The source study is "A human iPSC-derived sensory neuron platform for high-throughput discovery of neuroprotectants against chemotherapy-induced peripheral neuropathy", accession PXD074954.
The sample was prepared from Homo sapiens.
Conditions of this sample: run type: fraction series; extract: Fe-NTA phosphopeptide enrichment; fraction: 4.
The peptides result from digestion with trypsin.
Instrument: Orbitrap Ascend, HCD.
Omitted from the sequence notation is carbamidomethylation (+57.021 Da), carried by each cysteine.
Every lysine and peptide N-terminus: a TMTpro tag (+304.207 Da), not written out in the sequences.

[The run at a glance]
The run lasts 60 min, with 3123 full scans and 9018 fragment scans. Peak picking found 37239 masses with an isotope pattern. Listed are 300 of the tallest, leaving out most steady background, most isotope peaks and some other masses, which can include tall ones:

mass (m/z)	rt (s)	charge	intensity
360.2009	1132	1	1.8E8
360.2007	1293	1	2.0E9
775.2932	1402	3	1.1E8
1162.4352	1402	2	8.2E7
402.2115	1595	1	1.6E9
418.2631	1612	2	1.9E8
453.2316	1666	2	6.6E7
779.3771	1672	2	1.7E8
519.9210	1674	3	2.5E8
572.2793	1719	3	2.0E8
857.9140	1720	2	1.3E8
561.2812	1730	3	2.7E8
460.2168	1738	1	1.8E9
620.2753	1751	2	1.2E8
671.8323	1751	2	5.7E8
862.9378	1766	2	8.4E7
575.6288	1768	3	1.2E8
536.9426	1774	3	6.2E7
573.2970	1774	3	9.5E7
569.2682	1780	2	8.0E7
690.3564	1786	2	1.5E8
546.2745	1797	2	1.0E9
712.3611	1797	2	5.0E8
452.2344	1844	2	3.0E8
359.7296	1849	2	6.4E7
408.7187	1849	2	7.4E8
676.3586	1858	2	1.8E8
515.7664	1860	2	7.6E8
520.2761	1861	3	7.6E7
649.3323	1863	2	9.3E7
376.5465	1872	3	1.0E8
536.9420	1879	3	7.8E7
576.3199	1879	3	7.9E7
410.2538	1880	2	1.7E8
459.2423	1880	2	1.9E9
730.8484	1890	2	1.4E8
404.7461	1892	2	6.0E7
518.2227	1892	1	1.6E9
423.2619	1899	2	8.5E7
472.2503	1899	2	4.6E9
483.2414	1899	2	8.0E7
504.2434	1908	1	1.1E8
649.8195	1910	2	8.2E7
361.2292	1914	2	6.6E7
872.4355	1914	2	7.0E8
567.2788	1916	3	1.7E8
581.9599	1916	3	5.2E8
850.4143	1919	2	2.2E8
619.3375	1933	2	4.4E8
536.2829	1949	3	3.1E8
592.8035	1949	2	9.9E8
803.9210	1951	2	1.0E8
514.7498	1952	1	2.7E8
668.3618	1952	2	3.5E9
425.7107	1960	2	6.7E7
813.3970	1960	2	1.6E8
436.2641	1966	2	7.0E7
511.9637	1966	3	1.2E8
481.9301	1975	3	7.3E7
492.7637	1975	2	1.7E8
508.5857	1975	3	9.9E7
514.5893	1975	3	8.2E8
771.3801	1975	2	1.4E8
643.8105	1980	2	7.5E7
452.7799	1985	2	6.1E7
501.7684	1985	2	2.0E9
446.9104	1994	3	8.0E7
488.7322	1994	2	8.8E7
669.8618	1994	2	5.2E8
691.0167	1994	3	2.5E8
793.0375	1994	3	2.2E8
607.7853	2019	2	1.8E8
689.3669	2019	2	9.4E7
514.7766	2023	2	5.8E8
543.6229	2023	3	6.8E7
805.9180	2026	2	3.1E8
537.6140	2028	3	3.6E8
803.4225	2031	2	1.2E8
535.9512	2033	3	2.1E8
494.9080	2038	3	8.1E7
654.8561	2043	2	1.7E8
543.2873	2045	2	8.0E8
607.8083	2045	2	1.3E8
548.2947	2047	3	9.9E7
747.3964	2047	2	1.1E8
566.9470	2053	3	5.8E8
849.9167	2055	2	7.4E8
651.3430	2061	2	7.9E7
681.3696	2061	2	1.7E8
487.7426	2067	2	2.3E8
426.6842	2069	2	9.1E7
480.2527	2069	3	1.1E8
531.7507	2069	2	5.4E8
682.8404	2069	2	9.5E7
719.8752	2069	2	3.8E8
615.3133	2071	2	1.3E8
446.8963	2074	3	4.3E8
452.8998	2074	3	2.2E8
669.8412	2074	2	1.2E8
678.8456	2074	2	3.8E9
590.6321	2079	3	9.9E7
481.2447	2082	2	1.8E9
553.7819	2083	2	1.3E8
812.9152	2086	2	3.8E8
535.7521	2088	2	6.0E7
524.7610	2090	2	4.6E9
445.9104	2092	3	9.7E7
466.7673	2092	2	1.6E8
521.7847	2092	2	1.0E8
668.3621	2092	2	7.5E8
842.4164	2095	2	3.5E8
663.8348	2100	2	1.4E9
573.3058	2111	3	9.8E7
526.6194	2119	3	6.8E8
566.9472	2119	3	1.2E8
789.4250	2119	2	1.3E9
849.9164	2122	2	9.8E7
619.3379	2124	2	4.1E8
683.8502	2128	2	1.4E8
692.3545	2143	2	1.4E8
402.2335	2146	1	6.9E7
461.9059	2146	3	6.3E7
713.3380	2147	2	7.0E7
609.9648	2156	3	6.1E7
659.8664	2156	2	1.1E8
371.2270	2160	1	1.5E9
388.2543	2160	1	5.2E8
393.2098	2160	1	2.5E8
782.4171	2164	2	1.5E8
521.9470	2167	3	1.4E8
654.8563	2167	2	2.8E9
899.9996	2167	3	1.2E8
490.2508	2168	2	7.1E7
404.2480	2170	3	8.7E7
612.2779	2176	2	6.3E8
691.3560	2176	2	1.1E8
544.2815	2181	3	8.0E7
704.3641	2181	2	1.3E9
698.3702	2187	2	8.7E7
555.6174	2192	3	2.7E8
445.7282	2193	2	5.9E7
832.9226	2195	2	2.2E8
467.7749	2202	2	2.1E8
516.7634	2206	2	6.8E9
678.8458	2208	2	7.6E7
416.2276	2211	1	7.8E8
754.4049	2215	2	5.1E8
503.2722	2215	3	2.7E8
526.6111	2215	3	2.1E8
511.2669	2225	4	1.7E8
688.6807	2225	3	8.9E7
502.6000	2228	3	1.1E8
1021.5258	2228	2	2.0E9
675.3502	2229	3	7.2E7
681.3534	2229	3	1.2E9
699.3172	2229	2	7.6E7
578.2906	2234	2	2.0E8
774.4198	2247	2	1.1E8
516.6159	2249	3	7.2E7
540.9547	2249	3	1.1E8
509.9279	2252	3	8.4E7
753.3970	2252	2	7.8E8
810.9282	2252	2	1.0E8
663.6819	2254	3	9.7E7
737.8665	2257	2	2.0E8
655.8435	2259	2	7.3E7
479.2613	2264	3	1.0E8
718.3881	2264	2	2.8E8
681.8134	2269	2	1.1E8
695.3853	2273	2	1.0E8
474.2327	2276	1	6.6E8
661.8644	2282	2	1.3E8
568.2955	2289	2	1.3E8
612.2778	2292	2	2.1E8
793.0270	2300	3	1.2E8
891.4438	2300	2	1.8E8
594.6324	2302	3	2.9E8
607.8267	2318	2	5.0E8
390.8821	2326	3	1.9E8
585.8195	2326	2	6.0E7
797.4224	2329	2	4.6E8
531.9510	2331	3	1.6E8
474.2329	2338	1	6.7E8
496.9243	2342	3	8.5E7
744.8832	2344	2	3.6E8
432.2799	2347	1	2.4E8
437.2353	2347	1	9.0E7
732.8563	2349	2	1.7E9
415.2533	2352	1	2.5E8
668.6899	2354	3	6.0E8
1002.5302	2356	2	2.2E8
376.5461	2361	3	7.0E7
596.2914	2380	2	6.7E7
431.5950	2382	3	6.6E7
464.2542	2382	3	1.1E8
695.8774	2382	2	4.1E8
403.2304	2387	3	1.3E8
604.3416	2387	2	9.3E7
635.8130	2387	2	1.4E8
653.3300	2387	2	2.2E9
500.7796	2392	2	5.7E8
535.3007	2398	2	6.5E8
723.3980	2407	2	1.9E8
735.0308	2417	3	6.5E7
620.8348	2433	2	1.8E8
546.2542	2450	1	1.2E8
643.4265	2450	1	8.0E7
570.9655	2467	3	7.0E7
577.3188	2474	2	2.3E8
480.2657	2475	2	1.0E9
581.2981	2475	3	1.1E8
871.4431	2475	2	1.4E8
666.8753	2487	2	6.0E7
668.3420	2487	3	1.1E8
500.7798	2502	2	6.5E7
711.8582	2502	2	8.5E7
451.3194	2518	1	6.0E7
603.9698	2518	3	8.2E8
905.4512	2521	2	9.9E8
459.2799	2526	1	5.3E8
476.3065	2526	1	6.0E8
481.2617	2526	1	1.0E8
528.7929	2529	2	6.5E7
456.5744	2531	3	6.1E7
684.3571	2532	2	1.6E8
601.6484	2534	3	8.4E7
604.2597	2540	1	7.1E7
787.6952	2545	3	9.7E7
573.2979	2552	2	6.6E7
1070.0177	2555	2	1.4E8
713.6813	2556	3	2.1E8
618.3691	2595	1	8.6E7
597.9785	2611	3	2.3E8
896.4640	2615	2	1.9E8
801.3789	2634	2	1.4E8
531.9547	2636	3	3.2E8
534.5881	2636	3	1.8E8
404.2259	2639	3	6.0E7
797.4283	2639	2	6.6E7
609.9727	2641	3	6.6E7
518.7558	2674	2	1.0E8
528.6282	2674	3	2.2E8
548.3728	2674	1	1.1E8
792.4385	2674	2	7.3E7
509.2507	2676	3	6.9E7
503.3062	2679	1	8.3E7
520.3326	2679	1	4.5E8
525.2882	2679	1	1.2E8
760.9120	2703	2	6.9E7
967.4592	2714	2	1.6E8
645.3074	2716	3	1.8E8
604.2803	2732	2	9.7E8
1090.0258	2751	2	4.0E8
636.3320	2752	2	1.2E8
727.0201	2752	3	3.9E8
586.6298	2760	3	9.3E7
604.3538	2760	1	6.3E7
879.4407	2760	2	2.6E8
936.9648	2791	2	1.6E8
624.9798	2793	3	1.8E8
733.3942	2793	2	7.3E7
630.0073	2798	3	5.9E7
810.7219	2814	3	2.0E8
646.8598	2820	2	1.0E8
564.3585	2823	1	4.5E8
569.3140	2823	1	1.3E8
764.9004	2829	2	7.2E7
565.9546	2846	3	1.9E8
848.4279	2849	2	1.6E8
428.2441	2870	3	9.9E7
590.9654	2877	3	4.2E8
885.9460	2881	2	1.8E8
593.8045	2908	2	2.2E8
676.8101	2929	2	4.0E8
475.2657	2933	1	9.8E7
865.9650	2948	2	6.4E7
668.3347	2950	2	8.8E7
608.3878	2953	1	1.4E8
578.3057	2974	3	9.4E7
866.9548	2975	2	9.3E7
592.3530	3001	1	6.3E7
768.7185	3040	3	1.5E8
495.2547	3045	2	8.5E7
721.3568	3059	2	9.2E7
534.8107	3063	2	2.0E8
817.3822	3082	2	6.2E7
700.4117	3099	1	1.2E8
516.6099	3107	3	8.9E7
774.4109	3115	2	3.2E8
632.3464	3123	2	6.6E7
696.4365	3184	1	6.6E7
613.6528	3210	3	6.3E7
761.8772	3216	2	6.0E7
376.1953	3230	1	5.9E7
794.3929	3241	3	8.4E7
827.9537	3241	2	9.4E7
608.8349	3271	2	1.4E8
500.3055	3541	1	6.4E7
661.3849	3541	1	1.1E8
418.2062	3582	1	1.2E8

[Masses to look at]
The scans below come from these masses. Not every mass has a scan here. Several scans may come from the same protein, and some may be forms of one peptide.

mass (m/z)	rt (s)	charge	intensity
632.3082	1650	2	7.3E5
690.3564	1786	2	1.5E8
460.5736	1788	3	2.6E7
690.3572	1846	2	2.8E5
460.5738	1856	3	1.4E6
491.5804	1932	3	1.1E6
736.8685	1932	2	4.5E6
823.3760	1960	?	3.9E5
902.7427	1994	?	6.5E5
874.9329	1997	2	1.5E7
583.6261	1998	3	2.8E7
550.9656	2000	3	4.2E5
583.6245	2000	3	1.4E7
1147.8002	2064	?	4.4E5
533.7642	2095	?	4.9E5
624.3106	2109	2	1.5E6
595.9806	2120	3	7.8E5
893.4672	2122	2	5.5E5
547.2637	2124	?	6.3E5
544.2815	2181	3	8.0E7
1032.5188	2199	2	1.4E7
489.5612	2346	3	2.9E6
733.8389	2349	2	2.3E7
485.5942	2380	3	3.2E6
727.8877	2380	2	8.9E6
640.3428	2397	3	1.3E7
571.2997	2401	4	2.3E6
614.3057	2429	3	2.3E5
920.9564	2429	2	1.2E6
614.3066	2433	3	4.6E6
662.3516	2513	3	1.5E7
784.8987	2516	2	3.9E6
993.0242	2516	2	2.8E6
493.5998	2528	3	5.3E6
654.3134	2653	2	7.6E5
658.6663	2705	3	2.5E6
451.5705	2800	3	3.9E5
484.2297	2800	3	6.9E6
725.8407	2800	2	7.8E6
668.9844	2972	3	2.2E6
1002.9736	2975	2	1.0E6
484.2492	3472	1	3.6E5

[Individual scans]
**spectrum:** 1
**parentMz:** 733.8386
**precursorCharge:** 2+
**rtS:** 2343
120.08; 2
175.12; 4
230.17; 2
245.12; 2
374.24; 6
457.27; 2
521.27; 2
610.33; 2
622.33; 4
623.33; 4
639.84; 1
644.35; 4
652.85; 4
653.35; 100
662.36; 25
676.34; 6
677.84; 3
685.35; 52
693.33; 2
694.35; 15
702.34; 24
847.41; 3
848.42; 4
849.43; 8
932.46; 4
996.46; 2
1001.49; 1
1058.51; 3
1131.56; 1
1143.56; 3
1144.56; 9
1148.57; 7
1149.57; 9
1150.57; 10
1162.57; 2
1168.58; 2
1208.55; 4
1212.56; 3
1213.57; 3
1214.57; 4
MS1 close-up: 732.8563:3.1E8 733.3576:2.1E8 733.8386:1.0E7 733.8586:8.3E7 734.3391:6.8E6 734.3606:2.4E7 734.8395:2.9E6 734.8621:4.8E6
Annotation: 175.12 [y1], 622.33 [y6], 848.42 [y8], 245.12 [y2-NH3], 521.27 [b2-H3PO4], 120.08 [Imm-F]
Call: S(ph)M(ox)PEGFGVSR
Probability correct: 90%
Other candidates: none
Source protein: Signal-induced proliferation-associated 1-like protein 1 (SIPA1L1, O43166)

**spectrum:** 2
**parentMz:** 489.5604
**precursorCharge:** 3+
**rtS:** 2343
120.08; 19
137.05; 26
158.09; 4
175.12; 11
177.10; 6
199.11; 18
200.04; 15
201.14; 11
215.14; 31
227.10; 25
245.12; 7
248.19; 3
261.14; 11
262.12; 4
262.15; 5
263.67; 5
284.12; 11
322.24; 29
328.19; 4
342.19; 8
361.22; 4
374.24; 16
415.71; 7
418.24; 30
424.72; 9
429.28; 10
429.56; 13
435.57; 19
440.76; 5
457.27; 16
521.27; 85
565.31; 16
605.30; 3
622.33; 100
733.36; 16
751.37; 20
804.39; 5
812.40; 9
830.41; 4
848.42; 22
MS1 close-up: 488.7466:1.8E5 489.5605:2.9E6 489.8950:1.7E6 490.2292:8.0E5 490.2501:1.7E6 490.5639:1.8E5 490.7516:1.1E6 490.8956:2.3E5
Same neutral mass as scan 1, in a different charge state and at about the same time. Shared peaks include that scan's y1, y6 and y8.
Annotation: 175.12 [y1], 262.15 [y2], 361.22 [y3], 418.24 [y4], 565.31 [y5], 622.33 [y6], 751.37 [y7], 848.42 [y8], 424.72 [y8 2+], 158.09 [y1-NH3], 245.12 [y2-NH3], 605.30 [y6-NH3], 733.36 [y7-H2O], 830.41 [y8-H2O], 415.71 [y8-H2O 2+], 521.27 [b2-H3PO4], 804.39 [b5-H3PO4], 199.11 [PE-CO internal], 227.10 [PE internal], 262.12 [GFG internal], 284.12 [PEG internal], 120.08 [Imm-F]
Call: S(ph)M(ox)PEGFGVSR
Probability correct: 99%
Other candidates: none
Source protein: Signal-induced proliferation-associated 1-like protein 1 (SIPA1L1, O43166)

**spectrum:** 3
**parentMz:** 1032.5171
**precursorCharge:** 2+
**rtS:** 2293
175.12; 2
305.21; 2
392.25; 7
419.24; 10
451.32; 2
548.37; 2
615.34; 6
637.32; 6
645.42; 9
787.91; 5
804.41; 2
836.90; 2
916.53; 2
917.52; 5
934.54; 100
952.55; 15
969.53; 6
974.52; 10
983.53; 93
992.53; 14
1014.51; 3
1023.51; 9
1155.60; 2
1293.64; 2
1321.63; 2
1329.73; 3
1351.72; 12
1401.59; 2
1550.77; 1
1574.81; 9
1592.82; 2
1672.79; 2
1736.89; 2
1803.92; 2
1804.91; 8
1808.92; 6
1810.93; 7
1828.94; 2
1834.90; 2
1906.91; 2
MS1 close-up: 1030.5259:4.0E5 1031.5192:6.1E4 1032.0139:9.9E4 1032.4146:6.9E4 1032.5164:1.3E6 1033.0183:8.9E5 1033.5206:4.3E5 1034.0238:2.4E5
Annotation: none made
Call: no confident match

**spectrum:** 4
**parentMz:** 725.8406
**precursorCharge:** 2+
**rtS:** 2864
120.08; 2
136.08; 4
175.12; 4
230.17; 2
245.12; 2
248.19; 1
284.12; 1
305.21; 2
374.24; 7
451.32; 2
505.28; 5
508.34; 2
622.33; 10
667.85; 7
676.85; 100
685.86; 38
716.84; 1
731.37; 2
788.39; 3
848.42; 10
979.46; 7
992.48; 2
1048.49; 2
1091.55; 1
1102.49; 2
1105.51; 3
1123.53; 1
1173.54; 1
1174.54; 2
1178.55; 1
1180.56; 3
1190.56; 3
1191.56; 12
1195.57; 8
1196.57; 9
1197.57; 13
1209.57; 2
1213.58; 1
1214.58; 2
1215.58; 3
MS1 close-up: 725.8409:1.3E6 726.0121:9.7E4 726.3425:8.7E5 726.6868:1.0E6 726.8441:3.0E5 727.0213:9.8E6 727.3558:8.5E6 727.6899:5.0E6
Compared with scan 2, the neutral mass is about 15.99 Da lighter. The peaks in common include that scan's y1, y6 and y8.
Annotation: 175.12 [y1], 622.33 [y6], 848.42 [y8], 979.46 [y9], 245.12 [y2-NH3], 505.28 [b2-H3PO4], 731.37 [b4-H3PO4], 788.39 [b5-H3PO4], 992.48 [b7-H3PO4], 1091.55 [b8-H3PO4], 676.85 [p-H3PO4 2+], 716.84 [p-H2O 2+], 284.12 [PEG internal], 120.08 [Imm-F], 305.21 [cleaved tag]
Call: S(ph)MPEGFGVSR
Probability correct: 99%
Other candidates: none
Source protein: Signal-induced proliferation-associated 1-like protein 1 (SIPA1L1, O43166)

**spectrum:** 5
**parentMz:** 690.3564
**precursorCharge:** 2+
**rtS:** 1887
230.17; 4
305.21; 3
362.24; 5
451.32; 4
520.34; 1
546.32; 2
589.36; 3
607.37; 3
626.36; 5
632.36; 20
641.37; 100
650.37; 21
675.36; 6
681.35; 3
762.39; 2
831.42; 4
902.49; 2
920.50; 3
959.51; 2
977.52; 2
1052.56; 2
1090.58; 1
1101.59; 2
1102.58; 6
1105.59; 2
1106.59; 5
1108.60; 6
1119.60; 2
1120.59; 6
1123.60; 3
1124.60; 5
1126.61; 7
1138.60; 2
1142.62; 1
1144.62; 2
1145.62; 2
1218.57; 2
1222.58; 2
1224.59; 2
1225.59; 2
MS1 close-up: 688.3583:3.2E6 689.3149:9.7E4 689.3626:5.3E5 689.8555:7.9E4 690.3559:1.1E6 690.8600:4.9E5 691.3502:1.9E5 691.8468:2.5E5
Annotation: 451.32 [y1], 362.24 [b1], 546.32 [b3], 675.36 [b4], 762.39 [b5], 520.34 [y2-H3PO4], 607.37 [y3-H3PO4], 920.50 [y6-H3PO4], 831.42 [b6-H3PO4], 641.37 [p-H3PO4 2+], 681.35 [p-H2O 2+], 305.21 [cleaved tag]
Call: GPSESS(ph)K
Probability correct: 98%
Other candidates: none
Source protein: D-aminoacyl-tRNA deacylase 1 (DTD1, Q8TEA8)

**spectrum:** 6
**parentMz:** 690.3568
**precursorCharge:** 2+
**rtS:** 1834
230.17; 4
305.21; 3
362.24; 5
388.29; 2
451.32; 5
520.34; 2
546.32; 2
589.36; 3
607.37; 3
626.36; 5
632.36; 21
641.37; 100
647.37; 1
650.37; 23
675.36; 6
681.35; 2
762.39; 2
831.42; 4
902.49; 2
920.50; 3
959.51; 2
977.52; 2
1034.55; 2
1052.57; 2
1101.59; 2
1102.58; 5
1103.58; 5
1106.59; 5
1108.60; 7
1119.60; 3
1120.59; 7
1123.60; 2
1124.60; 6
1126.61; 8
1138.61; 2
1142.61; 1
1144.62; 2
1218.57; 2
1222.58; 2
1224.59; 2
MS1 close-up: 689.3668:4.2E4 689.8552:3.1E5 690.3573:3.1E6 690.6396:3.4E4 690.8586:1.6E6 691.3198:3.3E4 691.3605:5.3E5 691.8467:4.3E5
The same precursor as scan 5. Recurring here: scan 5's b1, b3, b4, b5 and y1.
Annotation: 451.32 [y1], 362.24 [b1], 546.32 [b3], 675.36 [b4], 762.39 [b5], 520.34 [y2-H3PO4], 607.37 [y3-H3PO4], 920.50 [y6-H3PO4], 831.42 [b6-H3PO4], 647.37 [a4], 641.37 [p-H3PO4 2+], 681.35 [p-H2O 2+], 305.21 [cleaved tag]
Call: GPSESS(ph)K
Probability correct: 98%
Other candidates: none
Source protein: D-aminoacyl-tRNA deacylase 1 (DTD1, Q8TEA8)

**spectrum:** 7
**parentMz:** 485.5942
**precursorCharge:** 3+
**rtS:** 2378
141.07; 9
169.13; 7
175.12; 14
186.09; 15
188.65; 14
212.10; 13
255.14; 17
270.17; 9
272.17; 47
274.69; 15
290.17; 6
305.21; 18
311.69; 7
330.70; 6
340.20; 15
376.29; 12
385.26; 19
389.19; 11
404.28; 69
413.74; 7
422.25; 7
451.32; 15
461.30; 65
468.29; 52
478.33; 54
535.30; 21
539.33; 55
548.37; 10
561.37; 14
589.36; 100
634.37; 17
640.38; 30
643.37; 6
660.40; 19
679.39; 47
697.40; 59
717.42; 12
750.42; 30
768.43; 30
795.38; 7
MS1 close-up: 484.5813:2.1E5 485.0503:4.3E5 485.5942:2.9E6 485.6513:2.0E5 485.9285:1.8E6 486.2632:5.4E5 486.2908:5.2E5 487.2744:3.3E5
Annotation: 175.12 [y1], 272.17 [y2], 385.26 [y3], 795.38 [y7], 404.28 [b1], 461.30 [b2], 589.36 [b3], 660.40 [b4], 717.42 [b5], 255.14 [y2-NH3], 468.29 [y4-H3PO4], 539.33 [y5-H3PO4], 270.17 [y5-H3PO4 2+], 640.38 [y6-H3PO4], 697.40 [y7-H3PO4], 389.19 [y7-H2O 2+], 768.43 [y8-H3PO4], 643.37 [b4-NH3], 376.29 [a1], 561.37 [a3], 186.09 [GQ internal], 305.21 [cleaved tag]
Call: VGQAGTAT(ph)LPR
Probability correct: 99%
Other candidates: none
Source protein: Catenin delta-1 (CTNND1, O60716)

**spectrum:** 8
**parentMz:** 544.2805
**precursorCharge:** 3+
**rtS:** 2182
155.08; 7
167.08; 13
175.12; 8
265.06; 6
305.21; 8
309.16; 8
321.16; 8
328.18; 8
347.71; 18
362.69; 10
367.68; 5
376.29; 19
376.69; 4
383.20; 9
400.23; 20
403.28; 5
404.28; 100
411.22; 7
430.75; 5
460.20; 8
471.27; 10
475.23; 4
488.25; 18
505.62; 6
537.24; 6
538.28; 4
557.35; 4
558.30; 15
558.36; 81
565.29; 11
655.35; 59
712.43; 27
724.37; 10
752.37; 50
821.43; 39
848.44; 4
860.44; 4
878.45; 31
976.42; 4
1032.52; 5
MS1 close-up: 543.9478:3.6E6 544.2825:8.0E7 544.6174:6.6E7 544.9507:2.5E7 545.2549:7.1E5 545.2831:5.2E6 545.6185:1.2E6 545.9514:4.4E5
Annotation: 175.12 [y1], 400.23 [y3], 471.27 [y4], 558.30 [y5], 655.35 [y6], 328.18 [y6 2+], 460.20 [y8 2+], 976.42 [y9], 537.24 [y10 2+], 404.28 [b1], 558.36 [b3], 712.43 [b5], 383.20 [y3-NH3], 724.37 [y7-H3PO4], 362.69 [y7-H3PO4 2+], 821.43 [y8-H3PO4], 411.22 [y8-H3PO4 2+], 878.45 [y9-H3PO4], 488.25 [y10-H3PO4 2+], 1032.52 [y11-H3PO4], 565.29 [y12-H3PO4 2+], 376.29 [a1], 538.28 [p-H2O 3+], 155.08 [PG internal], 265.06 [PS(ph) internal], 309.16 [PGPG internal], 305.21 [cleaved tag]
Call: VPGPGPS(ph)PSAPQR
Probability correct: 99%
Other candidates: none
Source protein: Dapper homolog 3 (DACT3, Q96B18)

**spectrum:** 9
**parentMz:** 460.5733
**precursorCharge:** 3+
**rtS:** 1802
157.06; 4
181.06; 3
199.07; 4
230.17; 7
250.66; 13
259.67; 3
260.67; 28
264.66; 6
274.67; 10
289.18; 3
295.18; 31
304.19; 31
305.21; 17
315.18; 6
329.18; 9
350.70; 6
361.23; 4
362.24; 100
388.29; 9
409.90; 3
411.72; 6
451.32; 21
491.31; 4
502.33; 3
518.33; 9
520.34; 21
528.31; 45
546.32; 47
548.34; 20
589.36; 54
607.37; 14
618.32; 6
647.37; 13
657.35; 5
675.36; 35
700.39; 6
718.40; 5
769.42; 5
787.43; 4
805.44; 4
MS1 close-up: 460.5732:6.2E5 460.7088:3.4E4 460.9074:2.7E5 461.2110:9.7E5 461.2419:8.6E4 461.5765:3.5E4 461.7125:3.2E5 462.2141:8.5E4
The same neutral mass as scan 5, at another charge. Recurring here: scan 5's b1, b3, b4 and y1.
Annotation: 451.32 [y1], 618.32 [y2], 362.24 [b1], 546.32 [b3], 675.36 [b4], 520.34 [y2-H3PO4], 260.67 [y2-H3PO4 2+], 607.37 [y3-H3PO4], 304.19 [y3-H3PO4 2+], 528.31 [b3-H2O], 657.35 [b4-H2O], 518.33 [a3], 647.37 [a4], 305.21 [cleaved tag]
Call: GPSESS(ph)K
Probability correct: 99%
Other candidates: none
Source protein: D-aminoacyl-tRNA deacylase 1 (DTD1, Q8TEA8)

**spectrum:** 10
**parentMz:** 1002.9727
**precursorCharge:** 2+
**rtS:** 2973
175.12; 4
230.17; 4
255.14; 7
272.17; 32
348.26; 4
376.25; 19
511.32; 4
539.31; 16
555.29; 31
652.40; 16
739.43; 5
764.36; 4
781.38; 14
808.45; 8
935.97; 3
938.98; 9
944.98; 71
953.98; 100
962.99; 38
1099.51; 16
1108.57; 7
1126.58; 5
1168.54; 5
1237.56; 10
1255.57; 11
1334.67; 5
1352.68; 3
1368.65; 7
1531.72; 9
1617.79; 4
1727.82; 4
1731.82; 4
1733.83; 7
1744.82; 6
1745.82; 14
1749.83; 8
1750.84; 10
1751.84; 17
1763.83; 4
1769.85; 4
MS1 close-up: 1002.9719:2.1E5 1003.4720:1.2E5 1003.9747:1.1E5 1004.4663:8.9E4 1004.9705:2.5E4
Annotation: 175.12 [y1], 272.17 [y2], 555.29 [y5], 781.38 [y7], 1099.51 [y11], 376.25 [b1], 539.31 [b2], 652.40 [b3], 739.43 [b4], 255.14 [y2-NH3], 764.36 [y7-NH3], 1168.54 [y12-H3PO4], 1255.57 [y13-H3PO4], 1368.65 [y14-H3PO4], 1531.72 [y15-H3PO4], 808.45 [b5-H3PO4], 1126.58 [b9-H3PO4], 1352.68 [b11-H3PO4], 348.26 [a1], 511.32 [a2], 953.98 [p-H3PO4 2+]
Call: AYLSS(ph)GGGFPEGPEPR
Probability correct: 99%
Other candidates: none
Source protein: Splicing regulator ARVCF (ARVCF, O00192)

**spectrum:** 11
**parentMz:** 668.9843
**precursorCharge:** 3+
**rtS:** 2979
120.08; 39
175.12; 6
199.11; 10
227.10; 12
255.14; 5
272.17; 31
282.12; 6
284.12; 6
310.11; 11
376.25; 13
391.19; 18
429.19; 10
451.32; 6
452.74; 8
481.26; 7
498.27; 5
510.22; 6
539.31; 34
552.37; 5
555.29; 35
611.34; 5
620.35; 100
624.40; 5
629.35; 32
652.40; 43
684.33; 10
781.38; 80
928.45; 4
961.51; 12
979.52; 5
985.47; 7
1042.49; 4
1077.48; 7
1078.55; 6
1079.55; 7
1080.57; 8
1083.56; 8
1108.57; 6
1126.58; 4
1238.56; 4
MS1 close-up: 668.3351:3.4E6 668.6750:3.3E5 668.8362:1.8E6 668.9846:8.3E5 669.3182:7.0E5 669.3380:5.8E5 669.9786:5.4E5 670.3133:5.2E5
Same neutral mass as scan 10, in a different charge state and at about the same time. Shared peaks include scan 10's b1, b2, b3, y1, y2, y5 and y7.
Annotation: 175.12 [y1], 272.17 [y2], 498.27 [y4], 555.29 [y5], 684.33 [y6], 781.38 [y7], 391.19 [y7 2+], 928.45 [y8], 985.47 [y9], 1042.49 [y10], 376.25 [b1], 539.31 [b2], 652.40 [b3], 255.14 [y2-NH3], 979.52 [b8-H3PO4], 1126.58 [b9-H3PO4], 624.40 [a3], 199.11 [PE-CO internal], 227.10 [PE internal], 284.12 [PEG internal], 510.22 [PEGPE internal], 120.08 [Imm-F]
Call: AYLSS(ph)GGGFPEGPEPR
Probability correct: 50%
Other candidates: AYLS(ph)SGGGFPEGPEPR, probability 45%
The doubt is over which residue is modified.
Source protein: Splicing regulator ARVCF (ARVCF, O00192)

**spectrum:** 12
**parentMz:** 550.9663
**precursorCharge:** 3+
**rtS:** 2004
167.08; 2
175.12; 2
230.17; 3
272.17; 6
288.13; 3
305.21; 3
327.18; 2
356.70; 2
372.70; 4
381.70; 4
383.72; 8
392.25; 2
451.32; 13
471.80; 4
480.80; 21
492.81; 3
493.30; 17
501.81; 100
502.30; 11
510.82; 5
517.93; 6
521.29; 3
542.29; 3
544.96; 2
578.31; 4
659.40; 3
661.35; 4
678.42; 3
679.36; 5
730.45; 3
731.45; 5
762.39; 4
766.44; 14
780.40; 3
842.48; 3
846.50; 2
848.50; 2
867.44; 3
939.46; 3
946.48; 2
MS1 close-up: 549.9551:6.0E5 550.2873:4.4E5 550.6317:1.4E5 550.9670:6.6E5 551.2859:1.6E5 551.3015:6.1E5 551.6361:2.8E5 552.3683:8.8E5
Annotation: none made
Call: none found

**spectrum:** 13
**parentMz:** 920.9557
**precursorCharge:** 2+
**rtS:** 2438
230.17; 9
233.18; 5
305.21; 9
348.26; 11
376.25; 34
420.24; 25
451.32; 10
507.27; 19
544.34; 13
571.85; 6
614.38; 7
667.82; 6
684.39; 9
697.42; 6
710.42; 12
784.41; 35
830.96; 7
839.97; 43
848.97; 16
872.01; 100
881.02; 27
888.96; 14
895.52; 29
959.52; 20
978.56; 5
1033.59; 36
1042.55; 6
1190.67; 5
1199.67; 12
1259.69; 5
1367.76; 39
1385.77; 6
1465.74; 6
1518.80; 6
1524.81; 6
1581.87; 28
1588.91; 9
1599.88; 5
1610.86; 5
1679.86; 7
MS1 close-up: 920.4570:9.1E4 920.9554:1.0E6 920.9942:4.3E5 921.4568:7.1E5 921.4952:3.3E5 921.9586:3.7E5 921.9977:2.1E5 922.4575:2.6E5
Annotation: 451.32 [y1], 614.38 [y2], 959.52 [y5], 667.82 [y8 2+], 420.24 [b1], 507.27 [b2], 697.42 [y3-CH4SO], 895.52 [y5-CH4SO], 1042.55 [y6-H3PO4], 784.41 [b5-H3PO4], 888.96 [p-CH4SO 2+], 305.21 [cleaved tag]
Call: DSPPT(ph)PTM(ox)YK
Probability correct: 99%
Other candidates: none
Source protein: Palmitoyltransferase ZDHHC5 (ZDHHC5, Q9C0B5)

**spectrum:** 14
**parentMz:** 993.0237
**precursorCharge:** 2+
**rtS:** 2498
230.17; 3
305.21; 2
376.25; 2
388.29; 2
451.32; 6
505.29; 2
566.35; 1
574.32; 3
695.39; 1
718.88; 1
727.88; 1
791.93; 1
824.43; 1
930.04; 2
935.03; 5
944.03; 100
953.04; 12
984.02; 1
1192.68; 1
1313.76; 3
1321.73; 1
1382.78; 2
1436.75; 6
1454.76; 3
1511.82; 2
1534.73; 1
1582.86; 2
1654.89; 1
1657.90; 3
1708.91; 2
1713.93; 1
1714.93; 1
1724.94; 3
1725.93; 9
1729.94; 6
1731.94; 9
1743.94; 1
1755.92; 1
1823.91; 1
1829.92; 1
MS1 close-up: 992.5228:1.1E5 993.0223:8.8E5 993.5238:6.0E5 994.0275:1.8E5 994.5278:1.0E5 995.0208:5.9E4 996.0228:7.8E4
Annotation: 451.32 [y1], 566.35 [y2], 695.39 [y3], 824.43 [y4], 1313.76 [y6], 376.25 [b1], 505.29 [b2], 1534.73 [b8], 1382.78 [y7-H3PO4], 1511.82 [y8-H3PO4], 574.32 [b3-H3PO4], 1192.68 [b6-H3PO4], 1321.73 [b7-H3PO4], 1436.75 [b8-H3PO4], 718.88 [b8-H3PO4 2+], 944.03 [p-H3PO4 2+], 984.02 [p-H2O 2+], 305.21 [cleaved tag]
Call: AES(ph)GKEEDK
Probability correct: 99%
Other candidates: none
Source protein: Translocation protein SEC62 (SEC62, Q99442)

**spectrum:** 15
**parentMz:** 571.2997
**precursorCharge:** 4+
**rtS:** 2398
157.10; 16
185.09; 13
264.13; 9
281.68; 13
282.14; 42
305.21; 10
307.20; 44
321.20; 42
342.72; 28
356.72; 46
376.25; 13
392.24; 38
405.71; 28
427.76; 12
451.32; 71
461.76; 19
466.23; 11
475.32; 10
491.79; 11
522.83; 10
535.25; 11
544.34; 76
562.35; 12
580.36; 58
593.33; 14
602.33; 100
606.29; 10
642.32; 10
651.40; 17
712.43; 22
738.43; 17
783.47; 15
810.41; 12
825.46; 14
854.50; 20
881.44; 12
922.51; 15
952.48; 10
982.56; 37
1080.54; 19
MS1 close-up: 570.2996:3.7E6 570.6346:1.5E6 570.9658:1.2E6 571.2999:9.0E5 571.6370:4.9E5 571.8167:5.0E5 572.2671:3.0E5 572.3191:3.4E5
Annotation: 451.32 [y1], 580.36 [y2], 376.25 [b1], 562.35 [y2-H2O], 281.68 [y2-H2O 2+], 305.21 [cleaved tag]
Call: AAM(ox)TDAMVPRSSYEK via the M+1 peak
Probability correct: 85%
Other candidates: none
Source protein: Ankycorbin (RAI14, Q9P0K7)

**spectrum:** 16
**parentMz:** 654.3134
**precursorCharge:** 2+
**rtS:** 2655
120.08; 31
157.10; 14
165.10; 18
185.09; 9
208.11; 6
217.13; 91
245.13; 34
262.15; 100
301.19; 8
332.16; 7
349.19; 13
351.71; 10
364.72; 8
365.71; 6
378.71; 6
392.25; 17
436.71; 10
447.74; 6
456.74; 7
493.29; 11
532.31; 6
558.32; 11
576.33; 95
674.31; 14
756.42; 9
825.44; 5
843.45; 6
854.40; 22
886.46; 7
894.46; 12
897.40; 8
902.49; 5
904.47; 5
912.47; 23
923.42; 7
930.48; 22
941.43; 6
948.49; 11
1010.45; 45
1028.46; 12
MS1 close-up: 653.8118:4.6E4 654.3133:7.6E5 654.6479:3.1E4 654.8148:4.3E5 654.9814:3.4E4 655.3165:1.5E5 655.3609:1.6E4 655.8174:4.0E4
Annotation: none made
Call: unassigned

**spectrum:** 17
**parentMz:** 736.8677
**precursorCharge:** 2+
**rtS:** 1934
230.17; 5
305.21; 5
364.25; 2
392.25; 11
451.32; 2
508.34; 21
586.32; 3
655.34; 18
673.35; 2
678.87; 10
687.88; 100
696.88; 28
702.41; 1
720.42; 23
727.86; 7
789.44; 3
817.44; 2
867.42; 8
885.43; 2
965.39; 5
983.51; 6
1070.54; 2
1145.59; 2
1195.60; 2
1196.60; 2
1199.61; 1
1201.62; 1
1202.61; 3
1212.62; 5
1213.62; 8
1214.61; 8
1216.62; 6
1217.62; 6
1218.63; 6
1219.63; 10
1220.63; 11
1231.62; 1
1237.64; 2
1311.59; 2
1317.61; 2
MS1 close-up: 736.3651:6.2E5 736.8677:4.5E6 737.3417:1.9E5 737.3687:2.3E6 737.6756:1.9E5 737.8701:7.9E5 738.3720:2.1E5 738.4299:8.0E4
Annotation: 451.32 [y1], 508.34 [y2], 392.25 [b1], 965.39 [b6], 983.51 [y7-H3PO4], 867.42 [b6-H3PO4], 364.25 [a1], 687.88 [p-H3PO4 2+], 727.86 [p-H2O 2+], 305.21 [cleaved tag]
Call: SGYT(ph)GDGK
Probability correct: 90%
Other candidates: none
Source protein: Signal peptide, CUB and EGF-like domain-containing protein 3 (SCUBE3, Q8IX30)

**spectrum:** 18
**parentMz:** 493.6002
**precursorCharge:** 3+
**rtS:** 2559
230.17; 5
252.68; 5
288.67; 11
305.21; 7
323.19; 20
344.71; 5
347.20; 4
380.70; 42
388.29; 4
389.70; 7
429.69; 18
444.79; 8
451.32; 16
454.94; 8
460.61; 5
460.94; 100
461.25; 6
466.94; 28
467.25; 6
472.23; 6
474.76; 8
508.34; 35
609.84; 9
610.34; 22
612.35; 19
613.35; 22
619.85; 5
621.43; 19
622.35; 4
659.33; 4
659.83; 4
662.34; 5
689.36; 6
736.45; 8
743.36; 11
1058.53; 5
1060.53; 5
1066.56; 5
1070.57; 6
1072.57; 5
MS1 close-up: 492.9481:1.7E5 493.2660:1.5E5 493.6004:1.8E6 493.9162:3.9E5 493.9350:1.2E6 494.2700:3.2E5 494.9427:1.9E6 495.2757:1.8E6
Annotation: 451.32 [y1], 508.34 [y2], 621.43 [y3], 736.45 [y4], 288.67 [b2 2+], 429.69 [b4 2+], 323.19 [b3-H3PO4 2+], 380.70 [b4-H3PO4 2+], 460.94 [p-H3PO4 3+], 305.21 [cleaved tag]
Call: RDS(ph)DLGK
Probability correct: 99%
Other candidates: none
Source protein: Leiomodin-1 (LMOD1, P29536)

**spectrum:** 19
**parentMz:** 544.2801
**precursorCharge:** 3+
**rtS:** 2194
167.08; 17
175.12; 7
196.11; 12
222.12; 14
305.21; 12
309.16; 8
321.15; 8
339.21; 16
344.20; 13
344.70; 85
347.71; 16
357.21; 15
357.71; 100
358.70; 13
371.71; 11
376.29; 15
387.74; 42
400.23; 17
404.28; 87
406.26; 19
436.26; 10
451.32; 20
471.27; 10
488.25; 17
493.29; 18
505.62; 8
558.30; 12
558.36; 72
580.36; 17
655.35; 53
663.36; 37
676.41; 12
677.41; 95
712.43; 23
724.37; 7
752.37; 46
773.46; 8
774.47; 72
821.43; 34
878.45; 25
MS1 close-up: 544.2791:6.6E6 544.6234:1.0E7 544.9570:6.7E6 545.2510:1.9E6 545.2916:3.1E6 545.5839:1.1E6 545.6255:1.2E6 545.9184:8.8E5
The same precursor as scan 8 and at about the same time. The peaks in common include scan 8's b1, b3, b5, y1, y3, y4, y5 and y6.
Annotation: 175.12 [y1], 400.23 [y3], 471.27 [y4], 558.30 [y5], 655.35 [y6], 404.28 [b1], 558.36 [b3], 712.43 [b5], 724.37 [y7-H3PO4], 821.43 [y8-H3PO4], 878.45 [y9-H3PO4], 488.25 [y10-H3PO4 2+], 376.29 [a1], 309.16 [PGPG internal], 305.21 [cleaved tag]
Call: VPGPGPS(ph)PSAPQR
Probability correct: 99%
Other candidates: none
Source protein: Dapper homolog 3 (DACT3, Q96B18)

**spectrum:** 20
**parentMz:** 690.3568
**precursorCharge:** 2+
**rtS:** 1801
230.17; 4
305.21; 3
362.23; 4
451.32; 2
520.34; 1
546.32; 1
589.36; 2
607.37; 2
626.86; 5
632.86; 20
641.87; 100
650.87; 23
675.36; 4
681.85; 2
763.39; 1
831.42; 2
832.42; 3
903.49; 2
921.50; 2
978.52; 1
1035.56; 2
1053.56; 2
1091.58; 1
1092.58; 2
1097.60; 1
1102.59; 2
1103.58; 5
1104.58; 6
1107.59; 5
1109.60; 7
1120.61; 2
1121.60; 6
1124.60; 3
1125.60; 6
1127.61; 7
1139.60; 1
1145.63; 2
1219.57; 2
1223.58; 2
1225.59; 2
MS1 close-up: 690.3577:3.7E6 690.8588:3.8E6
Annotation: 451.32 [y1], 362.23 [b1], 546.32 [b3], 675.36 [b4], 520.34 [y2-H3PO4], 607.37 [y3-H3PO4], 831.42 [b6-H3PO4], 681.85 [p-NH3 2+], 305.21 [cleaved tag]
Call: GPSESS(ph)K
Probability correct: 45%
Other candidates: GPSES(ph)SK, probability 45%
The doubt is over which residue is modified.
Source protein: D-aminoacyl-tRNA deacylase 1 (DTD1, Q8TEA8)

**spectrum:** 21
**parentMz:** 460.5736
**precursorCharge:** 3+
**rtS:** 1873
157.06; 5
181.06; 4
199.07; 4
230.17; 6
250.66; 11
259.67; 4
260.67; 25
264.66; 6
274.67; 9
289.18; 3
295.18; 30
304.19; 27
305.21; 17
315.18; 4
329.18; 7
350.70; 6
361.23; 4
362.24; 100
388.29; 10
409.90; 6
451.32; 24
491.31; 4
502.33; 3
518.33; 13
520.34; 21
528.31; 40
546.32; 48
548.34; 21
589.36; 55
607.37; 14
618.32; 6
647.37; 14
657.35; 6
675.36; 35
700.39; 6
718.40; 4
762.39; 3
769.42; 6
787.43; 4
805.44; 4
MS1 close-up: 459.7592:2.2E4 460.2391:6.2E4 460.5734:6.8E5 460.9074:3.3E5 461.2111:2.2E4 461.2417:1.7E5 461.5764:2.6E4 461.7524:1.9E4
The same neutral mass as scan 6, in a different charge state. The peaks in common include that scan's b1, b3, b4, b5 and y1.
Annotation: 451.32 [y1], 618.32 [y2], 362.24 [b1], 546.32 [b3], 675.36 [b4], 762.39 [b5], 520.34 [y2-H3PO4], 260.67 [y2-H3PO4 2+], 607.37 [y3-H3PO4], 304.19 [y3-H3PO4 2+], 528.31 [b3-H2O], 657.35 [b4-H2O], 518.33 [a3], 647.37 [a4], 305.21 [cleaved tag]
Call: GPSESS(ph)K
Probability correct: 99%
Other candidates: none
Source protein: D-aminoacyl-tRNA deacylase 1 (DTD1, Q8TEA8)

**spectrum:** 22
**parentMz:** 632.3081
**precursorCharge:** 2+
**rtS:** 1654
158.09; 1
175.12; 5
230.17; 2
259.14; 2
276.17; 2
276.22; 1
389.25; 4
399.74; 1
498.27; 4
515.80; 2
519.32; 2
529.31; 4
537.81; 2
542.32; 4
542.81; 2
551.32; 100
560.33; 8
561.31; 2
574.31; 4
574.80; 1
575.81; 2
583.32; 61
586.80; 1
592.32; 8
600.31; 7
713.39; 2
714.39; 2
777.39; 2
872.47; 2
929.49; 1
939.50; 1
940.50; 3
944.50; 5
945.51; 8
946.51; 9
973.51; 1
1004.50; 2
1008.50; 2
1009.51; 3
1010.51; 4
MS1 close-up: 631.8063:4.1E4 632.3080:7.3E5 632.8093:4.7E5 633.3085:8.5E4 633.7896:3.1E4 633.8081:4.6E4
Annotation: 175.12 [y1], 276.17 [y2], 389.25 [y3], 158.09 [y1-NH3], 259.14 [y2-NH3], 529.31 [y5-H3PO4], 714.39 [y7-H3PO4], 777.39 [b5-H3PO4], 583.32 [p-H3PO4 2+], 600.31 [p-CH4SO 2+]
Call: M(ox)ANGT(ph)LTR
Probability correct: 99%
Other candidates: none
Source protein: Catenin delta-1 (CTNND1, O60716)

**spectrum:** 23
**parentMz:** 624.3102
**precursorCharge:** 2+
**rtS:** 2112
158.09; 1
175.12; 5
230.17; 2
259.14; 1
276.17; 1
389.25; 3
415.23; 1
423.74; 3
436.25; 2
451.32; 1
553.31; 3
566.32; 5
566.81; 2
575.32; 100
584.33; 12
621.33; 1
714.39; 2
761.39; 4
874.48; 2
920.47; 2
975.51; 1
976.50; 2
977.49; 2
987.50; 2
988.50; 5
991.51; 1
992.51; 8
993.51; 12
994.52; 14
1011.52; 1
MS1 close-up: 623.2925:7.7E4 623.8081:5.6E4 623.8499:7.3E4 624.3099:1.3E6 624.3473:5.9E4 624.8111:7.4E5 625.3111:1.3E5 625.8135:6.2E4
Compared with scan 22, the neutral mass is about 16.00 Da lighter. Recurring here: scan 22's y1, y2 and y3.
Annotation: 175.12 [y1], 276.17 [y2], 389.25 [y3], 436.25 [b1], 621.33 [b3], 158.09 [y1-NH3], 259.14 [y2-NH3], 714.39 [y7-H3PO4], 761.39 [b5-H3PO4], 874.48 [b6-H3PO4], 575.32 [p-H3PO4 2+]
Call: MANGT(ph)LTR
Probability correct: 95%
Other candidates: none
Source protein: Catenin delta-1 (CTNND1, O60716)

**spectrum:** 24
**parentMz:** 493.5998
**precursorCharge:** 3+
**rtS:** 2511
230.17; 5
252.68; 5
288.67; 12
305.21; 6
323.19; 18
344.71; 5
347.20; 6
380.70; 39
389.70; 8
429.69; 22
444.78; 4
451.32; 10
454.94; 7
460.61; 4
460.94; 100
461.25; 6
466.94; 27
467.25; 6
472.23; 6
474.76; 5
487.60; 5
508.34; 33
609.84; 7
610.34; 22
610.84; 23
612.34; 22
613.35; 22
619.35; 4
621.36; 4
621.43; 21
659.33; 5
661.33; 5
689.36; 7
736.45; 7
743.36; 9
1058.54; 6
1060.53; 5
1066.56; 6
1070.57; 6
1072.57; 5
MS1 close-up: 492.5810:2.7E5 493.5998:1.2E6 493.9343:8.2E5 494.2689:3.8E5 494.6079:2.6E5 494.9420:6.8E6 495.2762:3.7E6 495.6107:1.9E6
Same precursor as scan 18. Recurring here: scan 18's b2 2+, b4 2+, y1, y2, y3 and y4.
Annotation: 451.32 [y1], 508.34 [y2], 621.43 [y3], 736.45 [y4], 288.67 [b2 2+], 429.69 [b4 2+], 323.19 [b3-H3PO4 2+], 380.70 [b4-H3PO4 2+], 460.94 [p-H3PO4 3+], 487.60 [p-H2O 3+], 305.21 [cleaved tag]
Call: RDS(ph)DLGK
Probability correct: 99%
Other candidates: none
Source protein: Leiomodin-1 (LMOD1, P29536)

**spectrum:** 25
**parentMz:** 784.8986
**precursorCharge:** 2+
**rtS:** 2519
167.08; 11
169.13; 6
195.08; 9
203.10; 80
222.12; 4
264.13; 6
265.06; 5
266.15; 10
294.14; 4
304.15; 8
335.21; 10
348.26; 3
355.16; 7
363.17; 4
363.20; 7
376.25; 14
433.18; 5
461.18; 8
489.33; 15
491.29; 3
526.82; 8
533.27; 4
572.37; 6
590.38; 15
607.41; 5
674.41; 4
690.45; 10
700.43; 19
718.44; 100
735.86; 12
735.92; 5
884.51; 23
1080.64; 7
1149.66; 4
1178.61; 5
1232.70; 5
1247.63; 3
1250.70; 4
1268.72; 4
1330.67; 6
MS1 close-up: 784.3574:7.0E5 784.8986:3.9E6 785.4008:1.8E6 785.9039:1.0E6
Annotation: 203.10 [y2], 304.15 [y3], 376.25 [b1], 489.33 [b2], 590.38 [b3], 718.44 [b4], 1178.61 [b8], 572.37 [b3-H2O], 700.43 [b4-H2O], 884.51 [b6-H3PO4], 1080.64 [b8-H3PO4], 1247.63 [b9-H2O], 1268.72 [b10-H3PO4], 348.26 [a1], 690.45 [a4], 265.06 [PS(ph) internal], 461.18 [PS(ph)PV internal]
Call: ALTQPS(ph)PVSTPS
Probability correct: 99%
Other candidates: none
Source protein: Anion exchange protein 2 (SLC4A2, P04920)

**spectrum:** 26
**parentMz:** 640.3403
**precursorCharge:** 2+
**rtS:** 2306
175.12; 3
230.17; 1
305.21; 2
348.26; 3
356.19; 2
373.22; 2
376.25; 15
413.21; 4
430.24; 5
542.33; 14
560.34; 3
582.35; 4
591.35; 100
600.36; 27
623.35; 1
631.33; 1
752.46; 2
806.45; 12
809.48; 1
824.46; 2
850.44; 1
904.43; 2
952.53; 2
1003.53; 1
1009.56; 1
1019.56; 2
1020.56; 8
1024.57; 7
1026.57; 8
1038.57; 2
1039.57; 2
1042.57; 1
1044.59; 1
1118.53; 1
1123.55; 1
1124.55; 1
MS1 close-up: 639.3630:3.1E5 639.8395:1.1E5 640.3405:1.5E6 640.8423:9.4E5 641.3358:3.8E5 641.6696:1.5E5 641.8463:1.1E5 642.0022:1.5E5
Annotation: 175.12 [y1], 373.22 [y3], 430.24 [y4], 904.43 [y8], 376.25 [b1], 850.44 [b5], 356.19 [y3-NH3], 413.21 [y4-NH3], 623.35 [y6-NH3], 806.45 [y8-H3PO4], 542.33 [b3-H3PO4], 752.46 [b5-H3PO4], 809.48 [b6-H3PO4], 348.26 [a1], 591.35 [p-H3PO4 2+], 631.33 [p-H2O 2+], 305.21 [cleaved tag]
Call: APS(ph)PLGPTR
Probability correct: 90%
Other candidates: none
Source protein: Fanconi anemia core complex-associated protein 100 (FAAP100, Q0VG06)

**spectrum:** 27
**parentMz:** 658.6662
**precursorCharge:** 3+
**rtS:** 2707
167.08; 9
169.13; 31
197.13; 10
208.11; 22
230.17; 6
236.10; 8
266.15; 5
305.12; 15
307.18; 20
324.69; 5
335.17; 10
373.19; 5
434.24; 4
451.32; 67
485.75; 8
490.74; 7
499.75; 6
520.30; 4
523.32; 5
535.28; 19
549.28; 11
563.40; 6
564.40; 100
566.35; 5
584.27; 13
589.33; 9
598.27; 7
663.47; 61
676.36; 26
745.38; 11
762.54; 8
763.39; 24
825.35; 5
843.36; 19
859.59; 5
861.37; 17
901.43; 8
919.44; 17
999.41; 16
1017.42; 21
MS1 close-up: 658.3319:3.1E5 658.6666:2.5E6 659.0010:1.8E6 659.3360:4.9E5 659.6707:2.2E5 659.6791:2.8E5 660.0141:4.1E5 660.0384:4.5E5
Annotation: 451.32 [y1], 564.40 [y2], 663.47 [y3], 762.54 [y4], 859.59 [y5], 520.30 [b2], 861.37 [b5], 589.33 [b3-H3PO4], 676.36 [b4-H3PO4], 763.39 [b5-H3PO4], 843.36 [b5-H2O], 1017.42 [b7-H3PO4], 169.13 [PV-CO internal], 197.13 [PV internal]
Call: TNS(ph)SSSS(ph)PVVLK
Probability correct: 65%
Other candidates: TNSS(ph)SSS(ph)PVVLK, probability 15%; TNS(ph)SSS(ph)SPVVLK, probability 5%
The doubt is over which residue is modified.
Source protein: BRCA2-interacting transcriptional repressor EMSY (EMSY, Q7Z589)

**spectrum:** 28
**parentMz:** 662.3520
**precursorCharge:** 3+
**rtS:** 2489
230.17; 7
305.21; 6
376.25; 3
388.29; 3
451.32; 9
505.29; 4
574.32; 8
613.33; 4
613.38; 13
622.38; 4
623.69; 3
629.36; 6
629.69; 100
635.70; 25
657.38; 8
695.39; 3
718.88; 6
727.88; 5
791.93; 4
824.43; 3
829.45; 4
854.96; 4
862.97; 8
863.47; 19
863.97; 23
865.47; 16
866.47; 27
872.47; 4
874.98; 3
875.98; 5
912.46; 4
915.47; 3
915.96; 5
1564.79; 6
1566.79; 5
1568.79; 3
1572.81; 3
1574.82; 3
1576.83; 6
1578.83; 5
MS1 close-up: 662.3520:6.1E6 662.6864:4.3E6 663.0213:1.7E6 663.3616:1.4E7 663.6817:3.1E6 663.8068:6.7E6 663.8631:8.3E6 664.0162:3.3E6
The same neutral mass as scan 14, at another charge and at about the same time. Recurring here: scan 14's b1, b2, y1, y3 and y4.
Annotation: 451.32 [y1], 695.39 [y3], 824.43 [y4], 657.38 [y6 2+], 376.25 [b1], 505.29 [b2], 574.32 [b3-H3PO4], 718.88 [b8-H3PO4 2+], 629.69 [p-H3PO4 3+], 305.21 [cleaved tag]
Call: AES(ph)GKEEDK
Probability correct: 99%
Other candidates: none
Source protein: Translocation protein SEC62 (SEC62, Q99442)

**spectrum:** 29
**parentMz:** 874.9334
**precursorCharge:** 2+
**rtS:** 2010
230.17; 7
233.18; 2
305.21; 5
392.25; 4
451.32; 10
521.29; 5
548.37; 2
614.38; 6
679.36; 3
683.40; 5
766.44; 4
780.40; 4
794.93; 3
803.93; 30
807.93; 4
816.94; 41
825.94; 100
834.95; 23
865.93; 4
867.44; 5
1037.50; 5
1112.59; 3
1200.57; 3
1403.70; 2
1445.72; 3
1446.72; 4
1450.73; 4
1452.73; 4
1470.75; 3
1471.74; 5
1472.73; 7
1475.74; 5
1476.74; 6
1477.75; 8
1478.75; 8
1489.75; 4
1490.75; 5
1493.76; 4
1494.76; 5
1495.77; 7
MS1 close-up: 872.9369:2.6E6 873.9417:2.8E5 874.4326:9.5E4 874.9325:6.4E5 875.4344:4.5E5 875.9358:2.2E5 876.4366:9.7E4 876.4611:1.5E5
Annotation: 451.32 [y1], 614.38 [y2], 392.25 [b1], 521.29 [b2], 679.36 [b4], 780.40 [b5], 867.44 [b6], 683.40 [y3-H3PO4], 1037.50 [b8-H3PO4], 1200.57 [b9-H3PO4], 825.94 [p-H3PO4 2+], 865.93 [p-H2O 2+], 305.21 [cleaved tag]
Call: SEGTTSTS(ph)YK
Probability correct: 95%
Other candidates: none
Source protein: Palmitoyltransferase ZDHHC5 (ZDHHC5, Q9C0B5)

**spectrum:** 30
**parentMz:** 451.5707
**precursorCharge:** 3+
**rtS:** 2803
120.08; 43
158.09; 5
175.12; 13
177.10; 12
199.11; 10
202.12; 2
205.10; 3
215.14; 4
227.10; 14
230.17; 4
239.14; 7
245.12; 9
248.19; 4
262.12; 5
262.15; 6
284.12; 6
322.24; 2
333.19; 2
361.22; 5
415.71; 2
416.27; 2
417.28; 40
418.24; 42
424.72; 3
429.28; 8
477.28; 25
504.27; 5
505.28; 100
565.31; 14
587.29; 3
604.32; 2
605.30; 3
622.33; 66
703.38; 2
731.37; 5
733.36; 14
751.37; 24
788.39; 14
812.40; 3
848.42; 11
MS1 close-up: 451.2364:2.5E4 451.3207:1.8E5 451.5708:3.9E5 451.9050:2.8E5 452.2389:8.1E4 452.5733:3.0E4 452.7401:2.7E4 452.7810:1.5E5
Compared with scan 4, this peptide measures about 97.98 Da lighter. Shared peaks include scan 4's y1, y6 and y8.
Annotation: 175.12 [y1], 262.15 [y2], 361.22 [y3], 418.24 [y4], 565.31 [y5], 622.33 [y6], 751.37 [y7], 848.42 [y8], 424.72 [y8 2+], 505.28 [b2], 731.37 [b4], 788.39 [b5], 158.09 [y1-NH3], 245.12 [y2-NH3], 604.32 [y6-H2O], 605.30 [y6-NH3], 733.36 [y7-H2O], 415.71 [y8-H2O 2+], 477.28 [a2], 703.38 [a4], 177.10 [GF-CO internal], 199.11 [PE-CO internal], 205.10 [GF internal], 227.10 [PE internal], 262.12 [GFG internal], 284.12 [PEG internal], 120.08 [Imm-F]
Call: S(-h2o)MPEGFGVSR
Probability correct: 90%
Other candidates: none
Source protein: Signal-induced proliferation-associated 1-like protein 1 (SIPA1L1, O43166)

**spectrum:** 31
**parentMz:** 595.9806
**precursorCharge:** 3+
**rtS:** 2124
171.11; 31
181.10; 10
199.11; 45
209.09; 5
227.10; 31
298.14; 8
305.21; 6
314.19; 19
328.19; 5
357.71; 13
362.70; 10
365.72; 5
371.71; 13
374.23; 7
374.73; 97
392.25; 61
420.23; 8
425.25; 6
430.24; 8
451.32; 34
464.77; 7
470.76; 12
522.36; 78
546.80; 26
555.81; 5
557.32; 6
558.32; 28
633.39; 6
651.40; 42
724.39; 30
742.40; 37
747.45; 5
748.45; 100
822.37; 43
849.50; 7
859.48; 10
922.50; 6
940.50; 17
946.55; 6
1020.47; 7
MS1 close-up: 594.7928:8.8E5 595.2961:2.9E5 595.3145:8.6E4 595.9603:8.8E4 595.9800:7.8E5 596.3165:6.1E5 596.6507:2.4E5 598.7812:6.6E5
Annotation: 451.32 [y1], 522.36 [y2], 651.40 [y3], 748.45 [y4], 374.73 [y4 2+], 849.50 [y5], 425.25 [y5 2+], 946.55 [y6], 392.25 [b1], 633.39 [y3-H2O], 365.72 [y4-H2O 2+], 464.77 [y6-H2O 2+], 558.32 [b3-H3PO4], 742.40 [b5-H3PO4], 822.37 [b5-H2O], 940.50 [b7-H3PO4], 1020.47 [b7-H2O], 171.11 [PT-CO internal], 181.10 [PT-H2O internal], 199.11 [PT internal], 209.09 [PE-H2O internal], 227.10 [PE internal], 298.14 [PEA internal], 305.21 [cleaved tag]
Call: SPS(ph)PSPTPEAK
Probability correct: 95%
Other candidates: none
Source protein: SWI/SNF complex subunit SMARCC2 (SMARCC2, Q8TAQ2)

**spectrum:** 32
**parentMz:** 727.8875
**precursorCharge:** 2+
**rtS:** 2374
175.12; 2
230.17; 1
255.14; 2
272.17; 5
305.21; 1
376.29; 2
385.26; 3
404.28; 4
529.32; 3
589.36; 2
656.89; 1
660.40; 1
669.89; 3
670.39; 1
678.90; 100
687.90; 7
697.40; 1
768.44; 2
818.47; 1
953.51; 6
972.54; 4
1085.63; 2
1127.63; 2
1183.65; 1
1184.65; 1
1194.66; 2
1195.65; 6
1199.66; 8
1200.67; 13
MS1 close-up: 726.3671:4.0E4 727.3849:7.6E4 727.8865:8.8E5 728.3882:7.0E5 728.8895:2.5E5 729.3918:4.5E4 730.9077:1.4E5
Same neutral mass as scan 7, at another charge and at about the same time. The peaks in common include that scan's b1, b3, b4, y1, y2 and y3.
Annotation: 175.12 [y1], 272.17 [y2], 385.26 [y3], 404.28 [b1], 589.36 [b3], 660.40 [b4], 818.47 [b6], 255.14 [y2-NH3], 697.40 [y7-H3PO4], 768.44 [y8-H3PO4], 953.51 [y10-H3PO4], 972.54 [b8-H3PO4], 1085.63 [b9-H3PO4], 376.29 [a1], 678.90 [p-H3PO4 2+], 305.21 [cleaved tag]
Call: VGQAGTAT(ph)LPR
Probability correct: 95%
Other candidates: none
Source protein: Catenin delta-1 (CTNND1, O60716)

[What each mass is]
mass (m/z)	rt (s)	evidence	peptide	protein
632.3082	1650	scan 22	M(ox)ANGT(ph)LTR	CTNND1
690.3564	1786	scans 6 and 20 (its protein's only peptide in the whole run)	GPSESS(ph)K	DTD1 (rests on one peptide)
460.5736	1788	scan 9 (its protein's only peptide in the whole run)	GPSESS(ph)K	DTD1 (rests on one peptide)
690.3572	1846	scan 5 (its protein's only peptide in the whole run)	GPSESS(ph)K	DTD1 (rests on one peptide)
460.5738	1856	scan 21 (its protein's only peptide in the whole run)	GPSESS(ph)K	DTD1 (rests on one peptide)
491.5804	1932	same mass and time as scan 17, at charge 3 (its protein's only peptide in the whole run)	SGYT(ph)GDGK	SCUBE3 (rests on one peptide)
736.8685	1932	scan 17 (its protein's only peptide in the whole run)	SGYT(ph)GDGK	SCUBE3 (rests on one peptide)
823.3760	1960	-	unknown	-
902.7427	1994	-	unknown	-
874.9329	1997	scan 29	SEGTTSTS(ph)YK	ZDHHC5
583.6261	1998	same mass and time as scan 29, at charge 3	SEGTTSTS(ph)YK	ZDHHC5
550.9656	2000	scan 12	unknown	-
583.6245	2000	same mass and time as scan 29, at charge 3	SEGTTSTS(ph)YK	ZDHHC5
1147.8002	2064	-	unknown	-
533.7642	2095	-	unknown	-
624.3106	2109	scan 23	MANGT(ph)LTR	CTNND1
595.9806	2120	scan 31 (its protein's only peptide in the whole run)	SPS(ph)PSPTPEAK	SMARCC2 (rests on one peptide)
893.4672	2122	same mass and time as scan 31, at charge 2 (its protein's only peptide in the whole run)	SPS(ph)PSPTPEAK	SMARCC2 (rests on one peptide)
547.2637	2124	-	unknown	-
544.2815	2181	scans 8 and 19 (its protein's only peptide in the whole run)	VPGPGPS(ph)PSAPQR	DACT3 (rests on one peptide)
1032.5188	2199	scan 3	unknown	-
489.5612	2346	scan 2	S(ph)M(ox)PEGFGVSR	SIPA1L1
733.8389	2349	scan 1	S(ph)M(ox)PEGFGVSR	SIPA1L1
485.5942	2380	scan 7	VGQAGTAT(ph)LPR	CTNND1
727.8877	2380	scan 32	VGQAGTAT(ph)LPR	CTNND1
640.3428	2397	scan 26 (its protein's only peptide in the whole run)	APS(ph)PLGPTR	FAAP100 (rests on one peptide)
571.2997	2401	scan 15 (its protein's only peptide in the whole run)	AAM(ox)TDAMVPRSSYEK via the M+1 peak	RAI14 (rests on one peptide)
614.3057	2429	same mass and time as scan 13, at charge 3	DSPPT(ph)PTM(ox)YK	ZDHHC5
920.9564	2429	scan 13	DSPPT(ph)PTM(ox)YK	ZDHHC5
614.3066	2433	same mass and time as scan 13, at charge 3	DSPPT(ph)PTM(ox)YK	ZDHHC5
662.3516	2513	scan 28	AES(ph)GKEEDK	SEC62
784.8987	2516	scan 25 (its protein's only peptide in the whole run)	ALTQPS(ph)PVSTPS	SLC4A2 (rests on one peptide)
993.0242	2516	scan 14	AES(ph)GKEEDK	SEC62
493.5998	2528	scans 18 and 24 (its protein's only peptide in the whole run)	RDS(ph)DLGK	LMOD1 (rests on one peptide)
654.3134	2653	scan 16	unknown	-
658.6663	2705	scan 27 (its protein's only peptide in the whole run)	TNS(ph)SSSS(ph)PVVLK (site uncertain)	EMSY (rests on one peptide)
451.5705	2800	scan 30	S(-h2o)MPEGFGVSR	SIPA1L1
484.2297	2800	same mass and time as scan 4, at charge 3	S(ph)MPEGFGVSR	SIPA1L1
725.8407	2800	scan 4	S(ph)MPEGFGVSR	SIPA1L1
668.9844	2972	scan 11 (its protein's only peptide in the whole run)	AYLSS(ph)GGGFPEGPEPR (site uncertain)	ARVCF (rests on one peptide)
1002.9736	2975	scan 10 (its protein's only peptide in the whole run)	AYLSS(ph)GGGFPEGPEPR	ARVCF (rests on one peptide)
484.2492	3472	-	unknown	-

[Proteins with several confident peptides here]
- Scans 7, 22, 23 and 32: 2 peptides of Catenin delta-1 (CTNND1, O60716). These scans cover residues 55-62 and 194-204 of its 968 residues.
- Scans 13 and 29: 2 peptides of Palmitoyltransferase ZDHHC5 (ZDHHC5, Q9C0B5). These scans cover residues 344-353 and 448-457 of its 715 residues.